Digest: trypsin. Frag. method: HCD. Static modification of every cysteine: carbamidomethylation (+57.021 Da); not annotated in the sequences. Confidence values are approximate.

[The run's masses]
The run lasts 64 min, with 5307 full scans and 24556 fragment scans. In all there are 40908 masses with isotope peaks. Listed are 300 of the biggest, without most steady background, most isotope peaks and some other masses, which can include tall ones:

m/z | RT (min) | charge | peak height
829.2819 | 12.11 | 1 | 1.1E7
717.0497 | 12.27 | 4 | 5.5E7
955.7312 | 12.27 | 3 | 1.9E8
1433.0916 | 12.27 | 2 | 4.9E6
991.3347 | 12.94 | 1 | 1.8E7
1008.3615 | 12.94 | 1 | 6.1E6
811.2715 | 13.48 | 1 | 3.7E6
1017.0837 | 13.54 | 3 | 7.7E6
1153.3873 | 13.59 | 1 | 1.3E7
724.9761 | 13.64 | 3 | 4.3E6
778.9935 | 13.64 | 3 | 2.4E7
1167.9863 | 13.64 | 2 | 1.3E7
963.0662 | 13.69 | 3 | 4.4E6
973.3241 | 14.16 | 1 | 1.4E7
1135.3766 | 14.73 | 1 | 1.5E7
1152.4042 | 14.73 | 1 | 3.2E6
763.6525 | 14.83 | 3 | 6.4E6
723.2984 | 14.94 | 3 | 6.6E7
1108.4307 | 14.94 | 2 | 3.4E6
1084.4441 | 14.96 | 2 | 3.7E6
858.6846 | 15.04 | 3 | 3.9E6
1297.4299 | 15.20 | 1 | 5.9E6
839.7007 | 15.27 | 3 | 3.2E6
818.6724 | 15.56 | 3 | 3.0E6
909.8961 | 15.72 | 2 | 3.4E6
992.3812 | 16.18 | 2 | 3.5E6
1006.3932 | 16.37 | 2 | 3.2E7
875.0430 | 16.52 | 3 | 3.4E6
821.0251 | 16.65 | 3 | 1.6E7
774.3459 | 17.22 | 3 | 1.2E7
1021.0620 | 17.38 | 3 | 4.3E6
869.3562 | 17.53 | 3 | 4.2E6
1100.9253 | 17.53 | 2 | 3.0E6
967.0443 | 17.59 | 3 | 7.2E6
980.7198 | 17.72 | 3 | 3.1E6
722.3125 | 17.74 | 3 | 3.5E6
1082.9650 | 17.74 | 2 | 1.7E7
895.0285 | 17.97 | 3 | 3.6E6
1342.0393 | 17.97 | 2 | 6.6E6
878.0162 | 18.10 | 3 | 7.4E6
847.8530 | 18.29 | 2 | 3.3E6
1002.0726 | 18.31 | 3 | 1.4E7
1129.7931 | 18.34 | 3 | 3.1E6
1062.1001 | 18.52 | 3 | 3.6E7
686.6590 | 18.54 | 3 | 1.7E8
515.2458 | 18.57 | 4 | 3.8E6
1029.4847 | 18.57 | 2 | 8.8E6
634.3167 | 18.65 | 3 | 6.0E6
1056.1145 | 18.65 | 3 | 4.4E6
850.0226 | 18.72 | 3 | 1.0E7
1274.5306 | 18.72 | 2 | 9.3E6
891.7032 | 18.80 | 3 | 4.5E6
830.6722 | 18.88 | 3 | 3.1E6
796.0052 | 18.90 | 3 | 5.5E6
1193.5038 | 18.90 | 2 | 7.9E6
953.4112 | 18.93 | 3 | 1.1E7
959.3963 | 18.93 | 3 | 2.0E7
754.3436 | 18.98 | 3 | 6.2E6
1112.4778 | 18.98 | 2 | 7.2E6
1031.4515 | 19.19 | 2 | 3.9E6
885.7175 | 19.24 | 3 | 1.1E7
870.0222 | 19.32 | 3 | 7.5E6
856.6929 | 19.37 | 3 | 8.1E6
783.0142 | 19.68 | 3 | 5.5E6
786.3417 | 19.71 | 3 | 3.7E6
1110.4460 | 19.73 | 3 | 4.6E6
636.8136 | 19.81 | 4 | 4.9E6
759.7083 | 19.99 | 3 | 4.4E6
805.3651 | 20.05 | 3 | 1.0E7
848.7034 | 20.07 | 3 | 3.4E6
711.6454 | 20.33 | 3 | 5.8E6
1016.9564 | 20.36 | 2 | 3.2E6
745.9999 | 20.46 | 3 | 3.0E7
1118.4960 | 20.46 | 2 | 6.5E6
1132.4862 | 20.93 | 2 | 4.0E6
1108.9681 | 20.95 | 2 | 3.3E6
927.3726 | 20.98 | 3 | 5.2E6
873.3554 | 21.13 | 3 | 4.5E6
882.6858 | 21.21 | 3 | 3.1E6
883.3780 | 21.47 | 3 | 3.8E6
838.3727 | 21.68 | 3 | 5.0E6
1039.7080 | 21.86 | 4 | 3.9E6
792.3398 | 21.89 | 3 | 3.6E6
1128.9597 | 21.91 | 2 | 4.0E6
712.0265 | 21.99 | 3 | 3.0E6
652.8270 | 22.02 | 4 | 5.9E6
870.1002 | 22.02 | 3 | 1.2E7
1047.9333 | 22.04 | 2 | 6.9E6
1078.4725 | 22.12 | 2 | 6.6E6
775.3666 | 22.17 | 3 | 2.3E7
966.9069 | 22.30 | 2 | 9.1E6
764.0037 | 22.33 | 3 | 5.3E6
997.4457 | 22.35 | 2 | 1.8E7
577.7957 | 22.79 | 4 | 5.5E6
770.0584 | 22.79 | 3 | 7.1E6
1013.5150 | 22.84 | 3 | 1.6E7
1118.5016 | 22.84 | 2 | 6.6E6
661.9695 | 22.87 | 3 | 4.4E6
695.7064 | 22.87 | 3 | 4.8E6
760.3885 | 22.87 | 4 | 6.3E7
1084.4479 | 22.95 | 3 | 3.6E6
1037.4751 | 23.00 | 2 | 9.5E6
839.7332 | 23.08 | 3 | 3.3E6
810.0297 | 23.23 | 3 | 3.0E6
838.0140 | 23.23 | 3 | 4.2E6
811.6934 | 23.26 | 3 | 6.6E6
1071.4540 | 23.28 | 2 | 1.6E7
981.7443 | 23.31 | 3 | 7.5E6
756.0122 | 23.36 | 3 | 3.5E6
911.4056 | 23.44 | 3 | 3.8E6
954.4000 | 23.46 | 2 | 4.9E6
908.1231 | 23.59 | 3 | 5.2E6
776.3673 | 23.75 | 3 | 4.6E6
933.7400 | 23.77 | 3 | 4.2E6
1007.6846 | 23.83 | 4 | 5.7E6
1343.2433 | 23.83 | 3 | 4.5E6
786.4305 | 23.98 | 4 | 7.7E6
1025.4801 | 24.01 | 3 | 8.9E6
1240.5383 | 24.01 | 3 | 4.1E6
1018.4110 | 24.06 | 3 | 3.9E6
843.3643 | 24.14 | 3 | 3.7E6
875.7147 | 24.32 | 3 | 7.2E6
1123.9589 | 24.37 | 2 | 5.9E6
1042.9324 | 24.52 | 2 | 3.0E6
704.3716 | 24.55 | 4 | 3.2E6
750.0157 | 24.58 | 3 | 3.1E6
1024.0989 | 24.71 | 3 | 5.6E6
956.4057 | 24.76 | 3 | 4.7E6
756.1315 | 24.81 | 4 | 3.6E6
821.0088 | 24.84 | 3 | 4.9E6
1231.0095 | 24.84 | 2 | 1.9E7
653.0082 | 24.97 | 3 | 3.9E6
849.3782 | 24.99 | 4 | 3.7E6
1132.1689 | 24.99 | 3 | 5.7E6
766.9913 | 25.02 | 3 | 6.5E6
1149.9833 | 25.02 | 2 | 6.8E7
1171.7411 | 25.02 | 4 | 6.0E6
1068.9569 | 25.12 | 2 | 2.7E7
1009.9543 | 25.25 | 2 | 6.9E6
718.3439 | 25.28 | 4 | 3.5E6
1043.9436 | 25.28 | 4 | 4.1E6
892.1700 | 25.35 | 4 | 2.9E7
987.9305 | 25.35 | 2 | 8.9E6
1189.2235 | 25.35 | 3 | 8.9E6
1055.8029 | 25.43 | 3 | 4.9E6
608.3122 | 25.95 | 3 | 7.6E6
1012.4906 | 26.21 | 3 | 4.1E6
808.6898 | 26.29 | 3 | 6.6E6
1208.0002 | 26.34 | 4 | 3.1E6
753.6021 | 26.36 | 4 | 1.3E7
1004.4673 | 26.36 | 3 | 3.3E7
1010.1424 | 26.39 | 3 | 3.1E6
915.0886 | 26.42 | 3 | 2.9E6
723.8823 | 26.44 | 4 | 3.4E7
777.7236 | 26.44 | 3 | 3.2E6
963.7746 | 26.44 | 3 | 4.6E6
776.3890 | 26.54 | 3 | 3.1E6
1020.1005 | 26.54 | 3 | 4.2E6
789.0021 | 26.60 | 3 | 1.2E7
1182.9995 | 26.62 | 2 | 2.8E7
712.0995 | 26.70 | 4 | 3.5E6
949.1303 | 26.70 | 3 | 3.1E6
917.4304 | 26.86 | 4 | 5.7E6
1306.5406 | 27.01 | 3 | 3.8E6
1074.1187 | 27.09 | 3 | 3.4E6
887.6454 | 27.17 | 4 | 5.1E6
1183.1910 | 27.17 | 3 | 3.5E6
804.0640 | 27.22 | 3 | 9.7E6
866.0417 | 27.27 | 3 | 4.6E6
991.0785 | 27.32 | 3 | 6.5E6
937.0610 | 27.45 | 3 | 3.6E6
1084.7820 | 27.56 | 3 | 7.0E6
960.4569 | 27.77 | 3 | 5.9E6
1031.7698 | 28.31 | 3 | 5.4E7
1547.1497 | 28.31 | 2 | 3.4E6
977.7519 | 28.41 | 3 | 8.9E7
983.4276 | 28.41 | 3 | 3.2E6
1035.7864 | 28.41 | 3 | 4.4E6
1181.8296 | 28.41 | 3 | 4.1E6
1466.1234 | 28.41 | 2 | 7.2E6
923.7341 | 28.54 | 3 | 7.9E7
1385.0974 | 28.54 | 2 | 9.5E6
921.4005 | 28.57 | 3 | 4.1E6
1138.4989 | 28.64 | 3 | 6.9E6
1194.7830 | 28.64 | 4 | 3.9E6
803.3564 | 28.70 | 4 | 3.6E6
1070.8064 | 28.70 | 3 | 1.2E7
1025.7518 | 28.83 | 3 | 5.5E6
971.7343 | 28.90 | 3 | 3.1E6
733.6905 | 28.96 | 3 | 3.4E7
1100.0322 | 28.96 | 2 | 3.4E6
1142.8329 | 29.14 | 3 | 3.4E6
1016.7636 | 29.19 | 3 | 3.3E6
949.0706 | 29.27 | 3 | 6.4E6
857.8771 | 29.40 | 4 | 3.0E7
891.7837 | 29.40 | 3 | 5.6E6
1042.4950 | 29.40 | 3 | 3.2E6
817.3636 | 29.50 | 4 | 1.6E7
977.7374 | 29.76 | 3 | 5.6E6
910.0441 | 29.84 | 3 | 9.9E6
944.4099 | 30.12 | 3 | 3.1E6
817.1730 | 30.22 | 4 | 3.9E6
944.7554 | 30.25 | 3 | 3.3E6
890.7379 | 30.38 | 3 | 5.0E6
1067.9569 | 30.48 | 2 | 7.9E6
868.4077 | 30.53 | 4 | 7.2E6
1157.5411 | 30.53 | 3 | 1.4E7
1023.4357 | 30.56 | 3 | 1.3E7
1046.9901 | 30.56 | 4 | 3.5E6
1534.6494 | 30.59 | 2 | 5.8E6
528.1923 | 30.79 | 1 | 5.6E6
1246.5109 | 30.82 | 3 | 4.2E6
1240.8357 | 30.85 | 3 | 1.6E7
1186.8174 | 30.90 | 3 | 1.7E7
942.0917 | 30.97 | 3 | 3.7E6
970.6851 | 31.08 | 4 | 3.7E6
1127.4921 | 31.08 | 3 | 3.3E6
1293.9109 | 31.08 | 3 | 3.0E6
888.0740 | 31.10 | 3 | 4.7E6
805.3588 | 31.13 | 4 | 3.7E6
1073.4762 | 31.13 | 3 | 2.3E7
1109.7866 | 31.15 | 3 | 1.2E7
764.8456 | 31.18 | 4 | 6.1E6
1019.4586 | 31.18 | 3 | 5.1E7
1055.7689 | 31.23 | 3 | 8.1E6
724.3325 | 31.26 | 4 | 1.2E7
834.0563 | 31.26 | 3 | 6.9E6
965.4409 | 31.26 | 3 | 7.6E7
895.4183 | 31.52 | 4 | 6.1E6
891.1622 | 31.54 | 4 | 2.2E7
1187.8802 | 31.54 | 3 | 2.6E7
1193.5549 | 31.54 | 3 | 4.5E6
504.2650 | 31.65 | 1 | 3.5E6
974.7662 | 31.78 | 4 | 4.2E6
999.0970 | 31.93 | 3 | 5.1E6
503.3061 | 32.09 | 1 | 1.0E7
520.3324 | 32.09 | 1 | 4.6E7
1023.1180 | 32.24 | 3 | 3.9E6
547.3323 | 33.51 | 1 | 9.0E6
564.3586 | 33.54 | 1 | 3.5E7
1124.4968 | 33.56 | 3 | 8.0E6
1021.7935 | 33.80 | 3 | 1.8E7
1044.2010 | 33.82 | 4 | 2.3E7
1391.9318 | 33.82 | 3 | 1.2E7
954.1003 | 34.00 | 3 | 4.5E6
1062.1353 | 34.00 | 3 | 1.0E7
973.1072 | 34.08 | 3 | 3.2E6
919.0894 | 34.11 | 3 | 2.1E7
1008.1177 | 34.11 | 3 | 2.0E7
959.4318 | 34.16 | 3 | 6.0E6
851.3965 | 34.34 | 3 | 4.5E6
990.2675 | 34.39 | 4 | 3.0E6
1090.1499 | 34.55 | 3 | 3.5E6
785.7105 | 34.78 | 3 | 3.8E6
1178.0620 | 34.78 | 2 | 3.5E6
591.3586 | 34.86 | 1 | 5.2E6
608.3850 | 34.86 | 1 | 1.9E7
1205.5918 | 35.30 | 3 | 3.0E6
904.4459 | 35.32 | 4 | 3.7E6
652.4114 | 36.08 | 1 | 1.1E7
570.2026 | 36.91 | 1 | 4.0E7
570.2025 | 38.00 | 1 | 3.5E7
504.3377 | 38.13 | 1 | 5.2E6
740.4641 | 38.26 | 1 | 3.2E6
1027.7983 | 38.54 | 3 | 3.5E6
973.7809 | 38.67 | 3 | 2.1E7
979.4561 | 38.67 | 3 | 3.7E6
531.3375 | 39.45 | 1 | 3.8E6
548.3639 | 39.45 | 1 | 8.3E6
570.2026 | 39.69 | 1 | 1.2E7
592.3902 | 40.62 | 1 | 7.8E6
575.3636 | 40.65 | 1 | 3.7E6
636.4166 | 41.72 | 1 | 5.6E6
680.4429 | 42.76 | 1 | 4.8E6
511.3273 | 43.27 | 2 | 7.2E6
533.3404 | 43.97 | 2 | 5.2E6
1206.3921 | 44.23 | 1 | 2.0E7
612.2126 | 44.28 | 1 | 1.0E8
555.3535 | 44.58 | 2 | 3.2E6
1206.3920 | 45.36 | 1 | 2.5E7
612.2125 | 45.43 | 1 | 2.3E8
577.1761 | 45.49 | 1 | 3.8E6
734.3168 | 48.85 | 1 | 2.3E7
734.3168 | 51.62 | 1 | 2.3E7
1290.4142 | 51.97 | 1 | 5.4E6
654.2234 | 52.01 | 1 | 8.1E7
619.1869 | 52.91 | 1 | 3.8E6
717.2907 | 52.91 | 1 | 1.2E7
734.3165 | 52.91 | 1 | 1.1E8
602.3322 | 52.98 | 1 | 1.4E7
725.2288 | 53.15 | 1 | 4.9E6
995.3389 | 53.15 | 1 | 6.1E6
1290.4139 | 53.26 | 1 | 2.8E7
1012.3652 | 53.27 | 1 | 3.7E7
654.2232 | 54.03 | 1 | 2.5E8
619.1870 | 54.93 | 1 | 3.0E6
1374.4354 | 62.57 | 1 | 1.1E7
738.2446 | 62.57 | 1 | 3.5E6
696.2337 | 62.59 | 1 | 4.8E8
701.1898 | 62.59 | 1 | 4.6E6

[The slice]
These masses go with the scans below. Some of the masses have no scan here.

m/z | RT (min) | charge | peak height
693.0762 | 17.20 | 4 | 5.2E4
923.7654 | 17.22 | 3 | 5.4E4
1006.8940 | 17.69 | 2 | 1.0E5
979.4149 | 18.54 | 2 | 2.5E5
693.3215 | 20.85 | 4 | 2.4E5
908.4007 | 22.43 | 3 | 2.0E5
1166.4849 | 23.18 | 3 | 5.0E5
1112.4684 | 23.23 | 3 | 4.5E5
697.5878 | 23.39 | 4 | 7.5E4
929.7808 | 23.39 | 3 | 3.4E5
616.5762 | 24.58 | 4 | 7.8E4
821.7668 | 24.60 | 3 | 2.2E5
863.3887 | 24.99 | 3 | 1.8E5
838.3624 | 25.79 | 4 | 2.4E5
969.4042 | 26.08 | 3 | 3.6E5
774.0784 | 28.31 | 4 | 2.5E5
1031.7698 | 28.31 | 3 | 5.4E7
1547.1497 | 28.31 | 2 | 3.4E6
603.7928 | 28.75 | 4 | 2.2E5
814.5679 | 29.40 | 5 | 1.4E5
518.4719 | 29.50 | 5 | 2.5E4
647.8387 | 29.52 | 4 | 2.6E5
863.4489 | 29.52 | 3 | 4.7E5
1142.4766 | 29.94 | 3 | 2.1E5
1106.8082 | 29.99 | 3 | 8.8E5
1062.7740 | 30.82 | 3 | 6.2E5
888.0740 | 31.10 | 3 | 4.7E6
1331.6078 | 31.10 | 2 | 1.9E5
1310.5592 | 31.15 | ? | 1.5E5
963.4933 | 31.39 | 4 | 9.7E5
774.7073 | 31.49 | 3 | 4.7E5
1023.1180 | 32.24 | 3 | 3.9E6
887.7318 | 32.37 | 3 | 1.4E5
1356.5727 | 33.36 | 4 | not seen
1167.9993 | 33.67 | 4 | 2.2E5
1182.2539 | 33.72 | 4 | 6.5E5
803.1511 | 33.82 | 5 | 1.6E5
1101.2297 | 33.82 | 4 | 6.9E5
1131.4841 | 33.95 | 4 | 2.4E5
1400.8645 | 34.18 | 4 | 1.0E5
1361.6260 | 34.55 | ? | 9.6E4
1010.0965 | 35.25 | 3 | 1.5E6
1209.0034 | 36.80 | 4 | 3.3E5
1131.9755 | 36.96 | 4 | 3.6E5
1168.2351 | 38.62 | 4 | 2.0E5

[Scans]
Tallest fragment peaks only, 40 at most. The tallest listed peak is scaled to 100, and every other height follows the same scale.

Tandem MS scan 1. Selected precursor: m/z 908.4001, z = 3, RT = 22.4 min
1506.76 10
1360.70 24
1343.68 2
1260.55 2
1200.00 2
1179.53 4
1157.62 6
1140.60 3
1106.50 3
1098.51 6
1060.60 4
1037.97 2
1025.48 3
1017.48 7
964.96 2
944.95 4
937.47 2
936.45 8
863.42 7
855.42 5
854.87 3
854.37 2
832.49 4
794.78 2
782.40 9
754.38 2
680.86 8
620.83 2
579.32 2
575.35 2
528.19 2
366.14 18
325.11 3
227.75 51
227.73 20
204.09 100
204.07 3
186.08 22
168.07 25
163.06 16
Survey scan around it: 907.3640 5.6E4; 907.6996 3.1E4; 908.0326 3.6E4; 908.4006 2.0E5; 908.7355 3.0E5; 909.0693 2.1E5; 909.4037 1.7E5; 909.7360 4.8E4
Top hit: none found

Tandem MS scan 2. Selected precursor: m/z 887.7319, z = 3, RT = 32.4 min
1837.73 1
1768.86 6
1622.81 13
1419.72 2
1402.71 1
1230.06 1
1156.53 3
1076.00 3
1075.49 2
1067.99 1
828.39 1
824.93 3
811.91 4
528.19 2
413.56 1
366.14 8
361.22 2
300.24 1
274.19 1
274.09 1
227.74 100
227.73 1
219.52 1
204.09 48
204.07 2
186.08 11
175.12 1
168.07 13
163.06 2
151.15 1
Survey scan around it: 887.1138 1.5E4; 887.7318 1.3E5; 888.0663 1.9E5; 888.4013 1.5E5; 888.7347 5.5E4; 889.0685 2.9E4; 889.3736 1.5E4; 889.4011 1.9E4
Top hit: GETASLLCN[Glycan:HexNAc3Hex3Fuc1]ISVR - 90%
Peak identities: 175.12 -> y1 | 274.19 -> y2 | 361.22 -> y3 | 168.07 -> HexNAc-2H2O | 186.08 -> HexNAc-H2O | 204.09 -> HexNAc | 366.14 -> HexHexNAc | 528.19 -> Hex2HexNAc | 811.91 -> Y1 2+ | 1075.49 -> Y4 2+ | 1156.53 -> Y5 2+ | 1419.72 -> Y0 | 1622.81 -> Y1 | 1768.86 -> Y1+Fuc | 1076.00 -> Y4 2+ M+1

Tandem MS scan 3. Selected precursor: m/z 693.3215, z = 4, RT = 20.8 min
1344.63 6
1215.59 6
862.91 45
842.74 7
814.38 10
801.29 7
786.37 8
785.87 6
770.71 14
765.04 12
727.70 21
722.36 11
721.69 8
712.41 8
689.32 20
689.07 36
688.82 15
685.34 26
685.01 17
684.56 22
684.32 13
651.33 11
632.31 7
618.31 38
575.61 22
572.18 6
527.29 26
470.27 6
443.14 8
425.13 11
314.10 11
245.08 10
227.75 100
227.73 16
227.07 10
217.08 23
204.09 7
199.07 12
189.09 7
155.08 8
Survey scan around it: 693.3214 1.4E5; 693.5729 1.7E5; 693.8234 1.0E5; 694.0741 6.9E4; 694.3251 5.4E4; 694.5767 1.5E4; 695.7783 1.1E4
Top hit: EDSEEQTVKPGPEEGTSEEGKGPPTR - 99%
Peak identities: 470.27 -> y4 | 527.29 -> y5 | 712.41 -> y7 | 1215.59 -> y12 | 1344.63 -> y13 | 785.87 -> y15 2+ | 814.38 -> y16 2+ | 862.91 -> y17 2+ | 575.61 -> y17 3+ | 618.31 -> y18 3+ | 651.33 -> y19 3+ | 685.01 -> y20 3+ | 727.70 -> y21 3+ | 770.71 -> y22 3+ | 842.74 -> y24 3+ | 632.31 -> y24 4+ | 245.08 -> b2 | 227.07 -> b2-H2O | 314.10 -> b3-H2O | 443.14 -> b4-H2O | 572.18 -> b5-H2O | 801.29 -> b7-H2O | 217.08 -> a2 | 688.82 -> prec-H2O 4+ | 689.07 -> prec-NH3 4+ | 155.08 -> int. PG | 189.09 -> int. TS | 685.34 -> y20 3+ M+1 | 689.32 -> prec-NH3 4+ M+1 | 786.37 -> y15 2+ M+1

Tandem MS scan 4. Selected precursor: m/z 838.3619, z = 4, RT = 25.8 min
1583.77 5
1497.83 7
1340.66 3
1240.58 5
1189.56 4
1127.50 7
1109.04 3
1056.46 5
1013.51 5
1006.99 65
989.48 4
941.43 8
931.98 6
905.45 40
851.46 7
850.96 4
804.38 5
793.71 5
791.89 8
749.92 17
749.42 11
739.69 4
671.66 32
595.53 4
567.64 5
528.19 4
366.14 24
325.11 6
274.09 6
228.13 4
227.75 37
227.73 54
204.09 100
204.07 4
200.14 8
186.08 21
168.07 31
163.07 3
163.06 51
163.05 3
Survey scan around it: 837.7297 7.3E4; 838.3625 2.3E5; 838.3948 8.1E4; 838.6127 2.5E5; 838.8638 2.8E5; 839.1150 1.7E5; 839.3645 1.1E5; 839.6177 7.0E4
Top hit: N[Glycan:HexNAc2Hex7]ISGVVLADHSGSFHNR - 90%
Peak identities: 804.38 -> y7 | 941.43 -> y8 | 1056.46 -> y9 | 1127.50 -> y10 | 1240.58 -> y11 | 791.89 -> y15 2+ | 228.13 -> b2 | 851.46 -> b9-H2O | 200.14 -> a2 | 168.07 -> HexNAc-2H2O | 186.08 -> HexNAc-H2O | 204.09 -> HexNAc | 366.14 -> HexHexNAc | 528.19 -> Hex2HexNAc | 671.66 -> Y1 3+ | 905.45 -> Y0 2+ | 1006.99 -> Y1 2+ | 1189.56 -> Y3 2+

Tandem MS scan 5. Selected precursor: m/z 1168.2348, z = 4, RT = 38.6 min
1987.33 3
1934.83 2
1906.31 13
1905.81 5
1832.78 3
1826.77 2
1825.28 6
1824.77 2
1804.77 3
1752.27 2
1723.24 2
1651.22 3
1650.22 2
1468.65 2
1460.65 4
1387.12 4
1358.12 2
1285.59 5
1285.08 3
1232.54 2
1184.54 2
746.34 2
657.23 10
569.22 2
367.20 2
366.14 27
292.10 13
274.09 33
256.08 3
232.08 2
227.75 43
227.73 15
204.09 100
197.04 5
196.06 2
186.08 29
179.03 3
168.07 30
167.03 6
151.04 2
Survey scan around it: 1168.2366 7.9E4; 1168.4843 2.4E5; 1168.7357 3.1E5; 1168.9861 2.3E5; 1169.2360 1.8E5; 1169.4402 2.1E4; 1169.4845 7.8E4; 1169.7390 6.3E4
Top hit: unidentified

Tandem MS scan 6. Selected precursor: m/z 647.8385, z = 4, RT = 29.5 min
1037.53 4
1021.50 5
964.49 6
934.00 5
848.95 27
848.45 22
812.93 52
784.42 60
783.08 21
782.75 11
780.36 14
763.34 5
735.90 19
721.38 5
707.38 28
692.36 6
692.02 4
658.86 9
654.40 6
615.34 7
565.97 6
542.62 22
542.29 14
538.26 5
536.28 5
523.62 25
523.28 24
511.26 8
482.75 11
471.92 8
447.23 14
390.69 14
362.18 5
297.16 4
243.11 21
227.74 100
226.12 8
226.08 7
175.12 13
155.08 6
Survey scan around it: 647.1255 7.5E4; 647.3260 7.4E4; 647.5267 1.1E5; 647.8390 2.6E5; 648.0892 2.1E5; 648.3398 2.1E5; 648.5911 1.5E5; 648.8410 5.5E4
Top hit: NQPSPQAGLAGPGPSGYGAARPTIPAR - 90%
Peak identities: 175.12 -> y1 | 654.40 -> y6 | 615.34 -> y12 2+ | 658.86 -> y13 2+ | 707.38 -> y14 2+ | 471.92 -> y14 3+ | 735.90 -> y15 2+ | 784.42 -> y16 2+ | 523.28 -> y16 3+ | 812.93 -> y17 2+ | 542.29 -> y17 3+ | 848.45 -> y18 2+ | 565.97 -> y18 3+ | 721.38 -> y23 3+ | 782.75 -> y25 3+ | 243.11 -> b2 | 780.36 -> b8 | 964.49 -> b10 | 1021.50 -> b11 | 226.08 -> b2-NH3 | 763.34 -> b8-NH3 | 155.08 -> int. GP | 226.12 -> int. QP | 297.16 -> int. PQA | 538.26 -> int. PSPQAG | 523.62 -> y16 3+ M+1 | 542.62 -> y17 3+ M+1 | 783.08 -> y25 3+ M+1 | 848.95 -> y18 2+ M+1

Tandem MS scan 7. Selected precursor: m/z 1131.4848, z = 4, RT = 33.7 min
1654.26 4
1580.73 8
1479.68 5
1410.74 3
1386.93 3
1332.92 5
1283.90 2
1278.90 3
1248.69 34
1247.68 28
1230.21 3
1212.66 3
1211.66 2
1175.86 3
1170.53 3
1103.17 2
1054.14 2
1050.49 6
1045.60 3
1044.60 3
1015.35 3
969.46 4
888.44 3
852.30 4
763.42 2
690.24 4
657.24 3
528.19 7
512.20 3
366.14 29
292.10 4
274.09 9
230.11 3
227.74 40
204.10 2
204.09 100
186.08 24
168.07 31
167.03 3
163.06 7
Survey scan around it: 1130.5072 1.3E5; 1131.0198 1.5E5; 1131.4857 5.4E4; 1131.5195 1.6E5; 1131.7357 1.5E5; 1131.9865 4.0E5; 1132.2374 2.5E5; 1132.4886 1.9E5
Top hit: not identified

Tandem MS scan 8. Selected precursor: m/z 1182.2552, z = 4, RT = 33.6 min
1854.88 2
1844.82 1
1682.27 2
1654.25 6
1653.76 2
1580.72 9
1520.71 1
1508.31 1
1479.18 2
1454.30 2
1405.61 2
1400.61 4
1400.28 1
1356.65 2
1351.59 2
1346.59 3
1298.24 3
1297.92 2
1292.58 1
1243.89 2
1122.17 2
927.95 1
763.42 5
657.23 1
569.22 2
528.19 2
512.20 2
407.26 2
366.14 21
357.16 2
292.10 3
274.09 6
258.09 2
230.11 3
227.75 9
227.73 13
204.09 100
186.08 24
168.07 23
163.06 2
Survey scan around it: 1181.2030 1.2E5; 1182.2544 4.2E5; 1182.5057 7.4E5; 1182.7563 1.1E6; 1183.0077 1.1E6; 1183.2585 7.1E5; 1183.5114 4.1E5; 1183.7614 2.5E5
Top hit: no reliable match

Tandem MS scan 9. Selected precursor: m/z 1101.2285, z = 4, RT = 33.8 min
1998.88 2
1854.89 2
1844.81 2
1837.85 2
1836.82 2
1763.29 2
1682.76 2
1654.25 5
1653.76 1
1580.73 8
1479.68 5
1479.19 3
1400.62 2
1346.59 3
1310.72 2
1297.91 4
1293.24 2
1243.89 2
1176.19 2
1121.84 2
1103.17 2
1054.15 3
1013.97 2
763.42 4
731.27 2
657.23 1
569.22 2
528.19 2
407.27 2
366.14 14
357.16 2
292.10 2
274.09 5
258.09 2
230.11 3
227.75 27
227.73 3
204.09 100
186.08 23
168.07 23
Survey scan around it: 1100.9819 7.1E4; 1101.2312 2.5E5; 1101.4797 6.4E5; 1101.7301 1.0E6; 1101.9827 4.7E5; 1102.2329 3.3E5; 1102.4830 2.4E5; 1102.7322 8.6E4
Top hit: none found

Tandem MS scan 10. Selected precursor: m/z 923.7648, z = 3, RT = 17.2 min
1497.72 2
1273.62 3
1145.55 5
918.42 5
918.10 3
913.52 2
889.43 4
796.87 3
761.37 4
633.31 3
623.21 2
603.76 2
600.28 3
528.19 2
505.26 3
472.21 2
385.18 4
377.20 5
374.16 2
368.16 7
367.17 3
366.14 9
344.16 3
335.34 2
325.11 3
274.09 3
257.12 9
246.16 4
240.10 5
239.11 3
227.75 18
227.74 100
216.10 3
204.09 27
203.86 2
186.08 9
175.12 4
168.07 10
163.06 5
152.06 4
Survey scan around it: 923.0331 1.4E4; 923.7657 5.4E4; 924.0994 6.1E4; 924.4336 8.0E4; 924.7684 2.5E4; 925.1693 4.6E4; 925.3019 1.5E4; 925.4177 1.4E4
Top hit: SQQQQQQQQQQQQQQQQQQMAR - 99%
Peak identities: 175.12 -> y1 | 246.16 -> y2 | 377.20 -> y3 | 505.26 -> y4 | 633.31 -> y5 | 761.37 -> y6 | 889.43 -> y7 | 1145.55 -> y9 | 1273.62 -> y10 | 216.10 -> b2 | 344.16 -> b3 | 472.21 -> b4 | 600.28 -> b5 | 918.10 -> prec-NH3 3+

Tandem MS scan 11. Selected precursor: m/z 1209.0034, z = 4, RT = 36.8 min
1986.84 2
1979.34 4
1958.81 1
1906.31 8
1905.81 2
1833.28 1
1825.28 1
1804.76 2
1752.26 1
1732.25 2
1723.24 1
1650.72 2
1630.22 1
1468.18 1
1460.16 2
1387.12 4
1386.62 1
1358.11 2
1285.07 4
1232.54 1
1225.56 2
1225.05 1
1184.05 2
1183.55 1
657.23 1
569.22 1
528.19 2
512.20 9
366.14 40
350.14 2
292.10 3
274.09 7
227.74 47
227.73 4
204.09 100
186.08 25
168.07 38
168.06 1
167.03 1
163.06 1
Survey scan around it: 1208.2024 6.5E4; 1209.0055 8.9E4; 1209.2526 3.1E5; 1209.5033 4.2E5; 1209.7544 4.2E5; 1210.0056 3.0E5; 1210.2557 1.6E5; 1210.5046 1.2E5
Top hit: none found

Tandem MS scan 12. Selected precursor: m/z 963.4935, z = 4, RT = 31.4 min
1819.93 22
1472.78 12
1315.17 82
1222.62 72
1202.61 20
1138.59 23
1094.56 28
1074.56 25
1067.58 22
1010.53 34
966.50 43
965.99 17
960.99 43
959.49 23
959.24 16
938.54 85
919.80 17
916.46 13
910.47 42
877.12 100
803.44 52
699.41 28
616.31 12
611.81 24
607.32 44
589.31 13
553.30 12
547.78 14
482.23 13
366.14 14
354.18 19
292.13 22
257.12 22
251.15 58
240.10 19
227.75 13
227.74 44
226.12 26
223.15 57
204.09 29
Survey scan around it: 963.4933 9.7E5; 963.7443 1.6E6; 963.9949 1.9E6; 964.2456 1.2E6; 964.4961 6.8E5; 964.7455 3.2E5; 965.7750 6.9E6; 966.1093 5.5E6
Top hit: none found

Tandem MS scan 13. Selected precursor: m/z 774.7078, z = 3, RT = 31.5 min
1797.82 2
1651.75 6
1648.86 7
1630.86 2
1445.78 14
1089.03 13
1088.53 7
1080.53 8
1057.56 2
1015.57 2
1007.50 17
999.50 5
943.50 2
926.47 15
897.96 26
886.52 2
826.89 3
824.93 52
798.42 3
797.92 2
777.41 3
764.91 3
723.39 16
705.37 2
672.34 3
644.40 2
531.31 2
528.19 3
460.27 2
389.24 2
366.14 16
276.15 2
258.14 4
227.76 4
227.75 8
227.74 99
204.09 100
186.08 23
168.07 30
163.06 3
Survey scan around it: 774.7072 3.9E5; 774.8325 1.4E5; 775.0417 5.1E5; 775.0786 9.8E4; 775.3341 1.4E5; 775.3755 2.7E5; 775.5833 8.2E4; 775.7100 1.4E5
Top hit: N[Glycan:HexNAc2Hex2Fuc1]STKEEILAALEK - 90%
Peak identities: 276.15 -> y2 | 389.24 -> y3 | 460.27 -> y4 | 531.31 -> y5 | 644.40 -> y6 | 886.52 -> y8 | 1015.57 -> y9 | 1057.56 -> b10 | 258.14 -> y2-H2O | 168.07 -> HexNAc-2H2O | 186.08 -> HexNAc-H2O | 204.09 -> HexNAc | 366.14 -> HexHexNAc | 528.19 -> Hex2HexNAc | 723.39 -> Y0 2+ | 824.93 -> Y1 2+ | 897.96 -> Y1+Fuc 2+ | 926.47 -> Y2 2+ | 999.50 -> Y2+Fuc 2+ | 1007.50 -> Y3 2+ | 1088.53 -> Y4 2+ | 1445.78 -> Y0 | 1648.86 -> Y1 | 1089.03 -> Y4 2+ M+1

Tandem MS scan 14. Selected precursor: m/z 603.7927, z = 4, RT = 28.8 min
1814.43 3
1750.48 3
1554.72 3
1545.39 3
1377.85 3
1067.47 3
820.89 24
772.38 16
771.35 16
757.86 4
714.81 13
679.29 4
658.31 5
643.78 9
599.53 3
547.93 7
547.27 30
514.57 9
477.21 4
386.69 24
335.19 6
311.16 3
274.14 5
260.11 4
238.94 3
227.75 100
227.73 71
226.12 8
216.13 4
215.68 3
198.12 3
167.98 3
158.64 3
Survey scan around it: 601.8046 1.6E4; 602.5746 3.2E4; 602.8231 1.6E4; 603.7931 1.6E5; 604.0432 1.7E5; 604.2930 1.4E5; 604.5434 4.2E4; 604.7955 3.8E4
Top hit: MQSKPGEDFEHAALVPQPDTSK - 90%
Peak identities: 335.19 -> y3 | 547.27 -> y5 | 274.14 -> y5 2+ | 772.38 -> y7 | 386.69 -> y7 2+ | 260.11 -> b2 | 643.78 -> b11 2+ | 679.29 -> b12 2+ | 714.81 -> b13 2+ | 771.35 -> b14 2+ | 514.57 -> b14 3+ | 820.89 -> b15 2+ | 216.13 -> y2-H2O | 658.31 -> y6-NH3 | 599.53 -> prec-NH3 4+ | 198.12 -> int. PQ-CO | 226.12 -> int. PQ

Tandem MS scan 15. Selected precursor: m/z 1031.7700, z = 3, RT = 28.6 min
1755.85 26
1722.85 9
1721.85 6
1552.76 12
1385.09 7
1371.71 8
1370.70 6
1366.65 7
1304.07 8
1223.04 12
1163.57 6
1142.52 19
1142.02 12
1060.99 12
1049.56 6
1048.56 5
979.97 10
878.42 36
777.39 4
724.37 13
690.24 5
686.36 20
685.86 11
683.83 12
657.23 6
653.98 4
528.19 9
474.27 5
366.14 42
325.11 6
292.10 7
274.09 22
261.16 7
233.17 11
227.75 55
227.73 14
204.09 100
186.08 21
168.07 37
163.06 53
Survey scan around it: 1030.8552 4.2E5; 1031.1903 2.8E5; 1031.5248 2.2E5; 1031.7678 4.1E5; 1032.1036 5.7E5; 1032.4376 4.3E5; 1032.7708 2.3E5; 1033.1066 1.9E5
Top hit: FLEPYNDSIQAQK with an N-glycan of about 1541 Da, composition not settled - 90%
Peak identities: 474.27 -> y4 | 1163.57 -> y10 | 261.16 -> b2 | 233.17 -> a2 | 168.07 -> HexNAc-2H2O | 186.08 -> HexNAc-H2O | 204.09 -> HexNAc | 366.14 -> HexHexNAc | 528.19 -> Hex2HexNAc | 878.42 -> Y1 2+ | 979.97 -> Y2 2+ | 1060.99 -> Y3 2+ | 1142.02 -> Y4 2+ | 1223.04 -> Y5 2+ | 1552.76 -> Y0 | 1755.85 -> Y1 | 1142.52 -> Y4 2+ M+1

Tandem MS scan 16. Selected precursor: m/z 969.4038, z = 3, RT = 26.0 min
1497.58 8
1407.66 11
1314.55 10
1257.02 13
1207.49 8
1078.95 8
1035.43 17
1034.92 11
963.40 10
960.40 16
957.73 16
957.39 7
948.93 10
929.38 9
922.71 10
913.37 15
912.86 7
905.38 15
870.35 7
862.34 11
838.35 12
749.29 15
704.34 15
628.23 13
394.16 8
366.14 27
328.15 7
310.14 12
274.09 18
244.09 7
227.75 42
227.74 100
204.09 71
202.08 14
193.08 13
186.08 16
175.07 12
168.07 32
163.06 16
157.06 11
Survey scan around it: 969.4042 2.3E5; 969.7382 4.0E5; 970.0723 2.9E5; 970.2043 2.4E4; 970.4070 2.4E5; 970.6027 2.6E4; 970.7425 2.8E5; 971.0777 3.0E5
Top hit: SDNSSHPQKDDGDNPETIMSSGNVNSSS - 90%
Peak identities: 193.08 -> y2 | 394.16 -> y4 | 838.35 -> y9 | 628.23 -> b6 | 1497.58 -> b14 | 749.29 -> b14 2+ | 862.34 -> b16 2+ | 912.86 -> b17 2+ | 1034.92 -> b19 2+ | 1207.49 -> b23 2+ | 1257.02 -> b24 2+ | 960.40 -> b18-H2O 2+ | 175.07 -> a2 | 963.40 -> prec-H2O 3+ | 310.14 -> int. PET-H2O | 328.15 -> int. PET | 913.37 -> b17 2+ M+1 | 1035.43 -> b19 2+ M+1

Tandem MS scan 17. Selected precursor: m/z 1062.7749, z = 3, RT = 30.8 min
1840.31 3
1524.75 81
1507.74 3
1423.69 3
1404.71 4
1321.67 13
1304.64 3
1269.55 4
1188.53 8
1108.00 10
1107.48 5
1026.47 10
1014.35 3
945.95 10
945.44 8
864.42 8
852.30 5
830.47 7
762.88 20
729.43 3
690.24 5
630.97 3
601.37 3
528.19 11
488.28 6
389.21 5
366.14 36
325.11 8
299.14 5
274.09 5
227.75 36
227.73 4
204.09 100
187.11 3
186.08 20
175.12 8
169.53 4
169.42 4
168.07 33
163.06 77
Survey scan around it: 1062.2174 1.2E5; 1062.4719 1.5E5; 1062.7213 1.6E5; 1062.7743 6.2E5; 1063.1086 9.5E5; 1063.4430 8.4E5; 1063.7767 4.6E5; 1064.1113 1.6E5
Top hit: DVNYTQIVVDR carrying about 1865 Da of N-glycan of unsettled composition - 90%
Peak identities: 175.12 -> y1 | 389.21 -> y3 | 488.28 -> y4 | 601.37 -> y5 | 729.43 -> y6 | 830.47 -> y7 | 187.11 -> a2 | 168.07 -> HexNAc-2H2O | 186.08 -> HexNAc-H2O | 204.09 -> HexNAc | 366.14 -> HexHexNAc | 528.19 -> Hex2HexNAc | 762.88 -> Y1 2+ | 864.42 -> Y2 2+ | 945.44 -> Y3 2+ | 1026.47 -> Y4 2+ | 1321.67 -> Y0 | 1524.75 -> Y1 | 945.95 -> Y3 2+ M+1

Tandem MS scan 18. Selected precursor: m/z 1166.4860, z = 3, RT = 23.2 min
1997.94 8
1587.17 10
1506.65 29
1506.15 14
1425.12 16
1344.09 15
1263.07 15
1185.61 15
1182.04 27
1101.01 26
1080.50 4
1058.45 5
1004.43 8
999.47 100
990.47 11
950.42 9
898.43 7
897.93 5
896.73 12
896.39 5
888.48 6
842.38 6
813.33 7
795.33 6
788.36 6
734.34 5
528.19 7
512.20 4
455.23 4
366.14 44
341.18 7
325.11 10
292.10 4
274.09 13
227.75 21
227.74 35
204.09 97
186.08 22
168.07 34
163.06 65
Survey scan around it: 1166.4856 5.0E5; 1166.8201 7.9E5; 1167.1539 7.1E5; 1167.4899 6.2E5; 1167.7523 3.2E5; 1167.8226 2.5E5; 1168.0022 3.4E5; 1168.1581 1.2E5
Top hit: unassigned

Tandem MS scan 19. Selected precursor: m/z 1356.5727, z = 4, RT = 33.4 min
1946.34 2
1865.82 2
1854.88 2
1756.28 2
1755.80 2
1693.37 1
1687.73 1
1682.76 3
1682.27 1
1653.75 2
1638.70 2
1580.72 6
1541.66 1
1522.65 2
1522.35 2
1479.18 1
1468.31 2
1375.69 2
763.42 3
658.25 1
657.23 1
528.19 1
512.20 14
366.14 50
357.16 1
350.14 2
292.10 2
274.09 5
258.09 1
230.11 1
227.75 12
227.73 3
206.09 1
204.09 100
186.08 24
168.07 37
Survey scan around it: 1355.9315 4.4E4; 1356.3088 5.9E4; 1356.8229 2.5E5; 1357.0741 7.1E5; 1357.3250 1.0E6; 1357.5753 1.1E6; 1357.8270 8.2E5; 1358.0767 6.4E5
Top hit: no peptide assigned

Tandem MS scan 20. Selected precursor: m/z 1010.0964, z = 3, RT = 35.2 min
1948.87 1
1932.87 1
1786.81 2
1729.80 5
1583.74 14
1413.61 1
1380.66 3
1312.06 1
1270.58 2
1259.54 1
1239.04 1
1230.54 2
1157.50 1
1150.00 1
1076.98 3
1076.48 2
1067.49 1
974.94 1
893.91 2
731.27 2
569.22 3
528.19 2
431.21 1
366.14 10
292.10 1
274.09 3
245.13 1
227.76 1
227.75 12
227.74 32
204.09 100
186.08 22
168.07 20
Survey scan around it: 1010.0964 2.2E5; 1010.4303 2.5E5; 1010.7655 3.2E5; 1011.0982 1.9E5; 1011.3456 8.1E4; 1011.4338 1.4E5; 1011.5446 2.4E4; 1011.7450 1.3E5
Top hit: no confident match

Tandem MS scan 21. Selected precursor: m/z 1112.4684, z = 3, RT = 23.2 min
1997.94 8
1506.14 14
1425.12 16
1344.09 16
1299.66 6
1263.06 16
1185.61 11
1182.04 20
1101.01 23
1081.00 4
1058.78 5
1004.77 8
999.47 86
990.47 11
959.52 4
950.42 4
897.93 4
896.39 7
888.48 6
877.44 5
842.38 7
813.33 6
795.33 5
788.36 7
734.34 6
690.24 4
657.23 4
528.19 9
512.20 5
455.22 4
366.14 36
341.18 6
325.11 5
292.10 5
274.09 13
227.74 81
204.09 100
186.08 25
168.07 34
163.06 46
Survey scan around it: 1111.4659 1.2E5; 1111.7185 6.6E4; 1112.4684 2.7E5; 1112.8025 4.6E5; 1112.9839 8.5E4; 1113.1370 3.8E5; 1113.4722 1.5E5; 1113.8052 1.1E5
Top hit: unidentified

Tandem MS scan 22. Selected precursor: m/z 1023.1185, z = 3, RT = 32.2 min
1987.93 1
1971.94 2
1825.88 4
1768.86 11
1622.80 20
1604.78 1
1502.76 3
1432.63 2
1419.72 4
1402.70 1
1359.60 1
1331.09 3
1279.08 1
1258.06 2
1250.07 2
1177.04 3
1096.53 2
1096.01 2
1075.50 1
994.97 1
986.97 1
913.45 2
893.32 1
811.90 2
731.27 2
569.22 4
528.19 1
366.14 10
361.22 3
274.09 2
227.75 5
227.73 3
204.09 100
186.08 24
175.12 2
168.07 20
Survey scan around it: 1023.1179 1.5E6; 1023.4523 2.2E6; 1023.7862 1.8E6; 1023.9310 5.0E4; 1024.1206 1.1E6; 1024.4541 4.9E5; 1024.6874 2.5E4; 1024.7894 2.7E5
Top hit: no confident match

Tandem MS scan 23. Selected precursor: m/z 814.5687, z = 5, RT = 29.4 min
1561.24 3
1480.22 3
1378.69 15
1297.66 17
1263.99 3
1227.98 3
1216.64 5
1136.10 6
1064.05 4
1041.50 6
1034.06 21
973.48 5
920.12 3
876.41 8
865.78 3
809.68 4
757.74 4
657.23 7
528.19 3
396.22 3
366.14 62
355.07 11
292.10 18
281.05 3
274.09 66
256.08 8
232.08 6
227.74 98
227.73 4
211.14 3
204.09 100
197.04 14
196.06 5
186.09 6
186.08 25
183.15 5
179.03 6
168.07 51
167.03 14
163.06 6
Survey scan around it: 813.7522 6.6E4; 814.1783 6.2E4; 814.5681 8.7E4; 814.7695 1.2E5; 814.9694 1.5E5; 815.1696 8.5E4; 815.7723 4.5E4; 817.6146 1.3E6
Top hit: unidentified

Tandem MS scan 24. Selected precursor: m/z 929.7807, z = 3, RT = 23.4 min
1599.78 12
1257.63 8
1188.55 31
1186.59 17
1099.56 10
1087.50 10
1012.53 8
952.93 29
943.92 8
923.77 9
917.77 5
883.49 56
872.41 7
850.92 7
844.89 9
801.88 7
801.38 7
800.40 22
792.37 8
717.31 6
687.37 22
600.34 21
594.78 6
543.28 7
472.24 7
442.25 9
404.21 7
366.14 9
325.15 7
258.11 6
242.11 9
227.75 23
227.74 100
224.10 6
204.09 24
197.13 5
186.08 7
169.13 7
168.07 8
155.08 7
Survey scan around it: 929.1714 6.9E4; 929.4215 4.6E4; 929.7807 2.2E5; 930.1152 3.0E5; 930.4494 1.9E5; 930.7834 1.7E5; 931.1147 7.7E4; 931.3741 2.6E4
Top hit: KDVEAGGSQSQTPGSTASSEPVSPVQEK - 90%
Peak identities: 404.21 -> y3 | 600.34 -> y5 | 687.37 -> y6 | 883.49 -> y8 | 442.25 -> y8 2+ | 1012.53 -> y9 | 1099.56 -> y10 | 1186.59 -> y11 | 1257.63 -> y12 | 1599.78 -> y16 | 800.40 -> y16 2+ | 850.92 -> y17 2+ | 472.24 -> b4 | 543.28 -> b5 | 872.41 -> b9 | 1087.50 -> b11 | 1188.55 -> b12 | 594.78 -> b12 2+ | 844.89 -> b18 2+ | 952.93 -> b20 2+ | 792.37 -> b17-H2O 2+ | 943.92 -> b20-H2O 2+ | 923.77 -> prec-H2O 3+ | 155.08 -> int. PG | 169.13 -> int. PV-CO | 197.13 -> int. PV | 224.10 -> int. PGS-H2O | 242.11 -> int. PGS | 258.11 -> int. QE

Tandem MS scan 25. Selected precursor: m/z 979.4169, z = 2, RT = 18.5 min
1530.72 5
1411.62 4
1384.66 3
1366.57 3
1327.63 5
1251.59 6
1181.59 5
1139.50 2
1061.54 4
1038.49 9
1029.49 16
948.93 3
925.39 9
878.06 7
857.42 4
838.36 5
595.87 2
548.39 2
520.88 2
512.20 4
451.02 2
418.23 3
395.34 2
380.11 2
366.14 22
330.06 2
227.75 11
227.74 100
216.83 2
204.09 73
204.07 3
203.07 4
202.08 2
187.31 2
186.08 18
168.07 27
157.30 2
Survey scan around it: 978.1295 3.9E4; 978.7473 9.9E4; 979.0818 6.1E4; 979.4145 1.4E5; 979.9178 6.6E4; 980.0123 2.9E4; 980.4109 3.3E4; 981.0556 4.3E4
Top hit: NSGNSSCGGVISSSSSNNSR - 90%
Peak identities: 838.36 -> y8 | 925.39 -> y9 | 1038.49 -> y10 | 1251.59 -> y13 | 1411.62 -> y14 | 202.08 -> b2

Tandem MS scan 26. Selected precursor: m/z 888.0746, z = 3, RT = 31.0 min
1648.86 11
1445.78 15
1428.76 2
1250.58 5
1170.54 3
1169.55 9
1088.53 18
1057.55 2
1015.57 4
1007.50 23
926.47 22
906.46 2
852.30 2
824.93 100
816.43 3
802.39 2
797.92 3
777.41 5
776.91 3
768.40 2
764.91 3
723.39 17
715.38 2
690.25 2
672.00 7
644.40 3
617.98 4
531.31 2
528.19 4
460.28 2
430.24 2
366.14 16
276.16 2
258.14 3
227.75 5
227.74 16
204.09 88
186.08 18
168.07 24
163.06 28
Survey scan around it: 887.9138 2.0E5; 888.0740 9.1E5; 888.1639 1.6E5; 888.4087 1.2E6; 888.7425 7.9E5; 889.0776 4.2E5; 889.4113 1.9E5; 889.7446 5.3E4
Top hit: N[Glycan:HexNAc2Hex5]STKEEILAALEK - 90%
Peak identities: 276.16 -> y2 | 460.28 -> y4 | 531.31 -> y5 | 644.40 -> y6 | 1015.57 -> y9 | 802.39 -> b7 | 1057.55 -> b10 | 258.14 -> y2-H2O | 168.07 -> HexNAc-2H2O | 186.08 -> HexNAc-H2O | 204.09 -> HexNAc | 366.14 -> HexHexNAc | 528.19 -> Hex2HexNAc | 617.98 -> Y2 3+ | 672.00 -> Y3 3+ | 723.39 -> Y0 2+ | 824.93 -> Y1 2+ | 926.47 -> Y2 2+ | 1007.50 -> Y3 2+ | 1088.53 -> Y4 2+ | 1169.55 -> Y5 2+ | 1445.78 -> Y0 | 1648.86 -> Y1

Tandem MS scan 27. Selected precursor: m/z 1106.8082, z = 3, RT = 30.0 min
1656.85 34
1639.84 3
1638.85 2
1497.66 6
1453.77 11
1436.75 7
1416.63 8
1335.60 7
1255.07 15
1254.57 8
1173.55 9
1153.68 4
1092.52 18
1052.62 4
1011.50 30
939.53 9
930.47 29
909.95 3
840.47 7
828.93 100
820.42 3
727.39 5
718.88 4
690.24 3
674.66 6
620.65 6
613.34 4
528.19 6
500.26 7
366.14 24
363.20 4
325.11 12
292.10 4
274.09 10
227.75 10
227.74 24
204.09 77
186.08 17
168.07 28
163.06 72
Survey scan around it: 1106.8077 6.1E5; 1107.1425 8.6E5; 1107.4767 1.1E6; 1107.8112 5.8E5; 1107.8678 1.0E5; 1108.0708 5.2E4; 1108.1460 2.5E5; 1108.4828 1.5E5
Top hit: GNETIVNLIHSTR with an N-glycan of about 1865 Da, composition not settled - 90%
Peak identities: 363.20 -> y3 | 500.26 -> y4 | 613.34 -> y5 | 840.47 -> y7 | 939.53 -> y8 | 1052.62 -> y9 | 1153.68 -> y10 | 168.07 -> HexNAc-2H2O | 186.08 -> HexNAc-H2O | 204.09 -> HexNAc | 366.14 -> HexHexNAc | 528.19 -> Hex2HexNAc | 620.65 -> Y2 3+ | 674.66 -> Y3 3+ | 727.39 -> Y0 2+ | 828.93 -> Y1 2+ | 930.47 -> Y2 2+ | 1011.50 -> Y3 2+ | 1092.52 -> Y4 2+ | 1173.55 -> Y5 2+ | 1453.77 -> Y0 | 1656.85 -> Y1

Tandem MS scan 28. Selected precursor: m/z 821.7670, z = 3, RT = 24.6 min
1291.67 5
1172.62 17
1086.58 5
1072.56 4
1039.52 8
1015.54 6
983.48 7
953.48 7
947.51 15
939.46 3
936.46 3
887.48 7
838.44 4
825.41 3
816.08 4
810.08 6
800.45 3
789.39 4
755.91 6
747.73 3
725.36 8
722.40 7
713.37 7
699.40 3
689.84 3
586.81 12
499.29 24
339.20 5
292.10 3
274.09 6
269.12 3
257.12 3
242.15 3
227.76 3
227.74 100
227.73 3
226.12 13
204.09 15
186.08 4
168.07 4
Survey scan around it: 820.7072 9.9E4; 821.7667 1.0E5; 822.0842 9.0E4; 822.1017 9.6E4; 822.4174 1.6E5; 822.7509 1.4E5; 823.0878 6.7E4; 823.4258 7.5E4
Top hit: LQQQQAQQPLQPQPQPQPQPR - 90%
Peak identities: 722.40 -> y6 | 947.51 -> y8 | 1172.62 -> y10 | 586.81 -> y10 2+ | 755.91 -> y13 2+ | 242.15 -> b2 | 825.41 -> b7 | 953.48 -> b8 | 1291.67 -> b11 | 936.46 -> b8-NH3 | 816.08 -> prec-NH3 3+ | 339.20 -> int. QPL
Probable second peptide in the scan: KTGSPGGPGVGGSPGGGAAGASTSLPPSAK/3 at m/z 822.08, with 499.29 -> y5 | 800.45 -> y8 | 838.44 -> b10 | 887.48 -> y9 | 1015.54 -> y11 | 1039.52 -> b13 | 1086.58 -> y12

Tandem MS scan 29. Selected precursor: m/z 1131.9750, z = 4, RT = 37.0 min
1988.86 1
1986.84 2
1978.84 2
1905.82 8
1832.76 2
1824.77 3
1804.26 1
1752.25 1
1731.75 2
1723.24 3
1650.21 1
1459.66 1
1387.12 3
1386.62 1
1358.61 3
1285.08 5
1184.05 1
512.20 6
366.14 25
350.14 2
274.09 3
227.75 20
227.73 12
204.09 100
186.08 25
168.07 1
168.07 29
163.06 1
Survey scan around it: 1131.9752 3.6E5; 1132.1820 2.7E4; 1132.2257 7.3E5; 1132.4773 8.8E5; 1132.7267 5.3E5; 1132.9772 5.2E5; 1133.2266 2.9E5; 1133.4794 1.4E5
Top hit: no peptide assigned

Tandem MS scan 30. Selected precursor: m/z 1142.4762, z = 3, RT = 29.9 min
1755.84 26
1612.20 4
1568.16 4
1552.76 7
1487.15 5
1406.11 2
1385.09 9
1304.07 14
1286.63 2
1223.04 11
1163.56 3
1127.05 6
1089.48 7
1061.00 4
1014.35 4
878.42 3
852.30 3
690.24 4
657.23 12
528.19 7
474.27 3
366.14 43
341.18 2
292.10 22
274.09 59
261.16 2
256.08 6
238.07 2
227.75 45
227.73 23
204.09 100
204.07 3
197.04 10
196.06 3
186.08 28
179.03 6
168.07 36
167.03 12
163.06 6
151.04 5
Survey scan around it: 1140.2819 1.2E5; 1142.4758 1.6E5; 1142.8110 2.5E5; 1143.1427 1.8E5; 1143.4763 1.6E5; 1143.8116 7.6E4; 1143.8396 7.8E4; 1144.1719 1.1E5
Top hit: FLEPYN[Glycan:HexNAc3Hex6NeuAc1]DSIQAQK - 90%
Peak identities: 474.27 -> y4 | 1163.56 -> y10 | 261.16 -> b2 | 168.07 -> HexNAc-2H2O | 186.08 -> HexNAc-H2O | 204.09 -> HexNAc | 274.09 -> NeuAc-H2O | 292.10 -> NeuAc | 366.14 -> HexHexNAc | 528.19 -> Hex2HexNAc | 657.23 -> HexHexNAcNeuAc | 878.42 -> Y1 2+ | 1061.00 -> Y3 2+ | 1223.04 -> Y5 2+ | 1552.76 -> Y0 | 1755.84 -> Y1

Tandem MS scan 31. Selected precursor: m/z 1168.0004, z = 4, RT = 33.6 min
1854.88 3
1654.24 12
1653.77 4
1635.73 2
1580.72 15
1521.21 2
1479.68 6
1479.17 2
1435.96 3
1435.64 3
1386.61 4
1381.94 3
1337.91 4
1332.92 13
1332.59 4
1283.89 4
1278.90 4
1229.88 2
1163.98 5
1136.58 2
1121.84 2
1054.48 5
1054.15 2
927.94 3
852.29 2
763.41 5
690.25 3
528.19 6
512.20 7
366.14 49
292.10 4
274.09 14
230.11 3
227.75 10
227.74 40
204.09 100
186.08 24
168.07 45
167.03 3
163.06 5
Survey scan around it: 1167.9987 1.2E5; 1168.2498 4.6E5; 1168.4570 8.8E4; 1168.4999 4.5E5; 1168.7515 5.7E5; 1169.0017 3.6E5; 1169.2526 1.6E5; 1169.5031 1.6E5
Top hit: unassigned

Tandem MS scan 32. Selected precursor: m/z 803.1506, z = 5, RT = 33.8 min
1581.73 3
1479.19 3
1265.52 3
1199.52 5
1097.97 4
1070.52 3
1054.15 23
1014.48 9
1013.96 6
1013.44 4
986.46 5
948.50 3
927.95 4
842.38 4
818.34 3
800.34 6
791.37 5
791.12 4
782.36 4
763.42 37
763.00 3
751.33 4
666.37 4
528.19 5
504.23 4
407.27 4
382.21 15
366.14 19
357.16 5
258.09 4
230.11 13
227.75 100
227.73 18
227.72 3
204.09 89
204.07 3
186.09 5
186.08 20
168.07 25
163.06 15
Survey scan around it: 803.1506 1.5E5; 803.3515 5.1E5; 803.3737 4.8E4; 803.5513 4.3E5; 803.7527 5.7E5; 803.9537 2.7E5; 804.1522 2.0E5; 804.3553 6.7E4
Top hit: TQLGN[Glycan:HexNAc2Hex4]CSGIGDPTHYGYSTGQPCVFIK - 90%
Peak identities: 407.27 -> y3 | 666.37 -> y5 | 763.42 -> y6 | 382.21 -> y6 2+ | 948.50 -> y8 | 927.95 -> y16 2+ | 1013.96 -> y18 2+ | 1070.52 -> y19 2+ | 230.11 -> b2 | 818.34 -> b8 | 1097.97 -> b21 2+ | 800.34 -> b8-H2O | 168.07 -> HexNAc-2H2O | 186.08 -> HexNAc-H2O | 204.09 -> HexNAc | 366.14 -> HexHexNAc | 528.19 -> Hex2HexNAc | 986.46 -> Y0 3+ | 1054.15 -> Y1 3+ | 1479.19 -> Y0 2+ | 186.09 -> int. GQ | 258.09 -> int. PC | 357.16 -> int. PCV | 504.23 -> int. PCVF

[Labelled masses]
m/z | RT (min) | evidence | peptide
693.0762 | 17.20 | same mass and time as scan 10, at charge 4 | SQQQQQQQQQQQQQQQQQQMAR
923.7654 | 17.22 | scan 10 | SQQQQQQQQQQQQQQQQQQMAR
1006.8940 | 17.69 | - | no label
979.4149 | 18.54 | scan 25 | NSGNSSCGGVISSSSSNNSR
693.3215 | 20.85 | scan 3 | EDSEEQTVKPGPEEGTSEEGKGPPTR
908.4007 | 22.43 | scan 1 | no label
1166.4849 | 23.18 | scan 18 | no label
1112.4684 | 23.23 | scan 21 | no label
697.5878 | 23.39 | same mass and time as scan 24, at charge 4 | KDVEAGGSQSQTPGSTASSEPVSPVQEK
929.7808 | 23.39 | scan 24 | KDVEAGGSQSQTPGSTASSEPVSPVQEK
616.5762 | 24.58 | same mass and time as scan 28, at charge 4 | LQQQQAQQPLQPQPQPQPQPR
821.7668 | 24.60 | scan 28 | LQQQQAQQPLQPQPQPQPQPR
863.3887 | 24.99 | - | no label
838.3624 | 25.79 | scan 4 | N[Glycan:HexNAc2Hex7]ISGVVLADHSGSFHNR
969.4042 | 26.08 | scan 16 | SDNSSHPQKDDGDNPETIMSSGNVNSSS
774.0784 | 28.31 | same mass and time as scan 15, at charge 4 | FLEPYNDSIQAQK with an N-glycan of about 1541 Da, composition not settled
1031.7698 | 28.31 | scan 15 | FLEPYNDSIQAQK plus an N-glycan near 1541 Da; its composition is open
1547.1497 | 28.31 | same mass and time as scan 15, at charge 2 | FLEPYNDSIQAQK carrying about 1541 Da of N-glycan of unsettled composition
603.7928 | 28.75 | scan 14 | MQSKPGEDFEHAALVPQPDTSK
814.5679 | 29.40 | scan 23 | no label
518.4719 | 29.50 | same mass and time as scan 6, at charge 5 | NQPSPQAGLAGPGPSGYGAARPTIPAR
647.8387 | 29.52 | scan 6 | NQPSPQAGLAGPGPSGYGAARPTIPAR
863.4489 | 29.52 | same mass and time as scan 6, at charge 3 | NQPSPQAGLAGPGPSGYGAARPTIPAR
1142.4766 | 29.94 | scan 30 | FLEPYN[Glycan:HexNAc3Hex6NeuAc1]DSIQAQK
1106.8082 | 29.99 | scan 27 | GNETIVNLIHSTR carrying about 1865 Da of N-glycan of unsettled composition
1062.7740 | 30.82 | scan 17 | DVNYTQIVVDR, glycosylated (about 1865 Da of glycan, composition uncertain)
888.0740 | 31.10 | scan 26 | N[Glycan:HexNAc2Hex5]STKEEILAALEK
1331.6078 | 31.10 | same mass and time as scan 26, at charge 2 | N[Glycan:HexNAc2Hex5]STKEEILAALEK
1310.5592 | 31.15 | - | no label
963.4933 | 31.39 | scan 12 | no label
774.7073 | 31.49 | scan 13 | N[Glycan:HexNAc2Hex2Fuc1]STKEEILAALEK
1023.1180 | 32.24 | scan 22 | no label
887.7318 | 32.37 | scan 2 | GETASLLCN[Glycan:HexNAc3Hex3Fuc1]ISVR
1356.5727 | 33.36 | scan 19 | no label
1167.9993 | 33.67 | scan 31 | no label
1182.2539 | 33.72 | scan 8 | no label
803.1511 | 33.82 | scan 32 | TQLGN[Glycan:HexNAc2Hex4]CSGIGDPTHYGYSTGQPCVFIK
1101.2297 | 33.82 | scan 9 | no label
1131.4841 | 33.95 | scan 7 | no label
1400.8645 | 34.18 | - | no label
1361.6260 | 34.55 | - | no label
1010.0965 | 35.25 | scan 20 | no label
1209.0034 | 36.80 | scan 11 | no label
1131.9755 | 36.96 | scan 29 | no label
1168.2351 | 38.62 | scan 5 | no label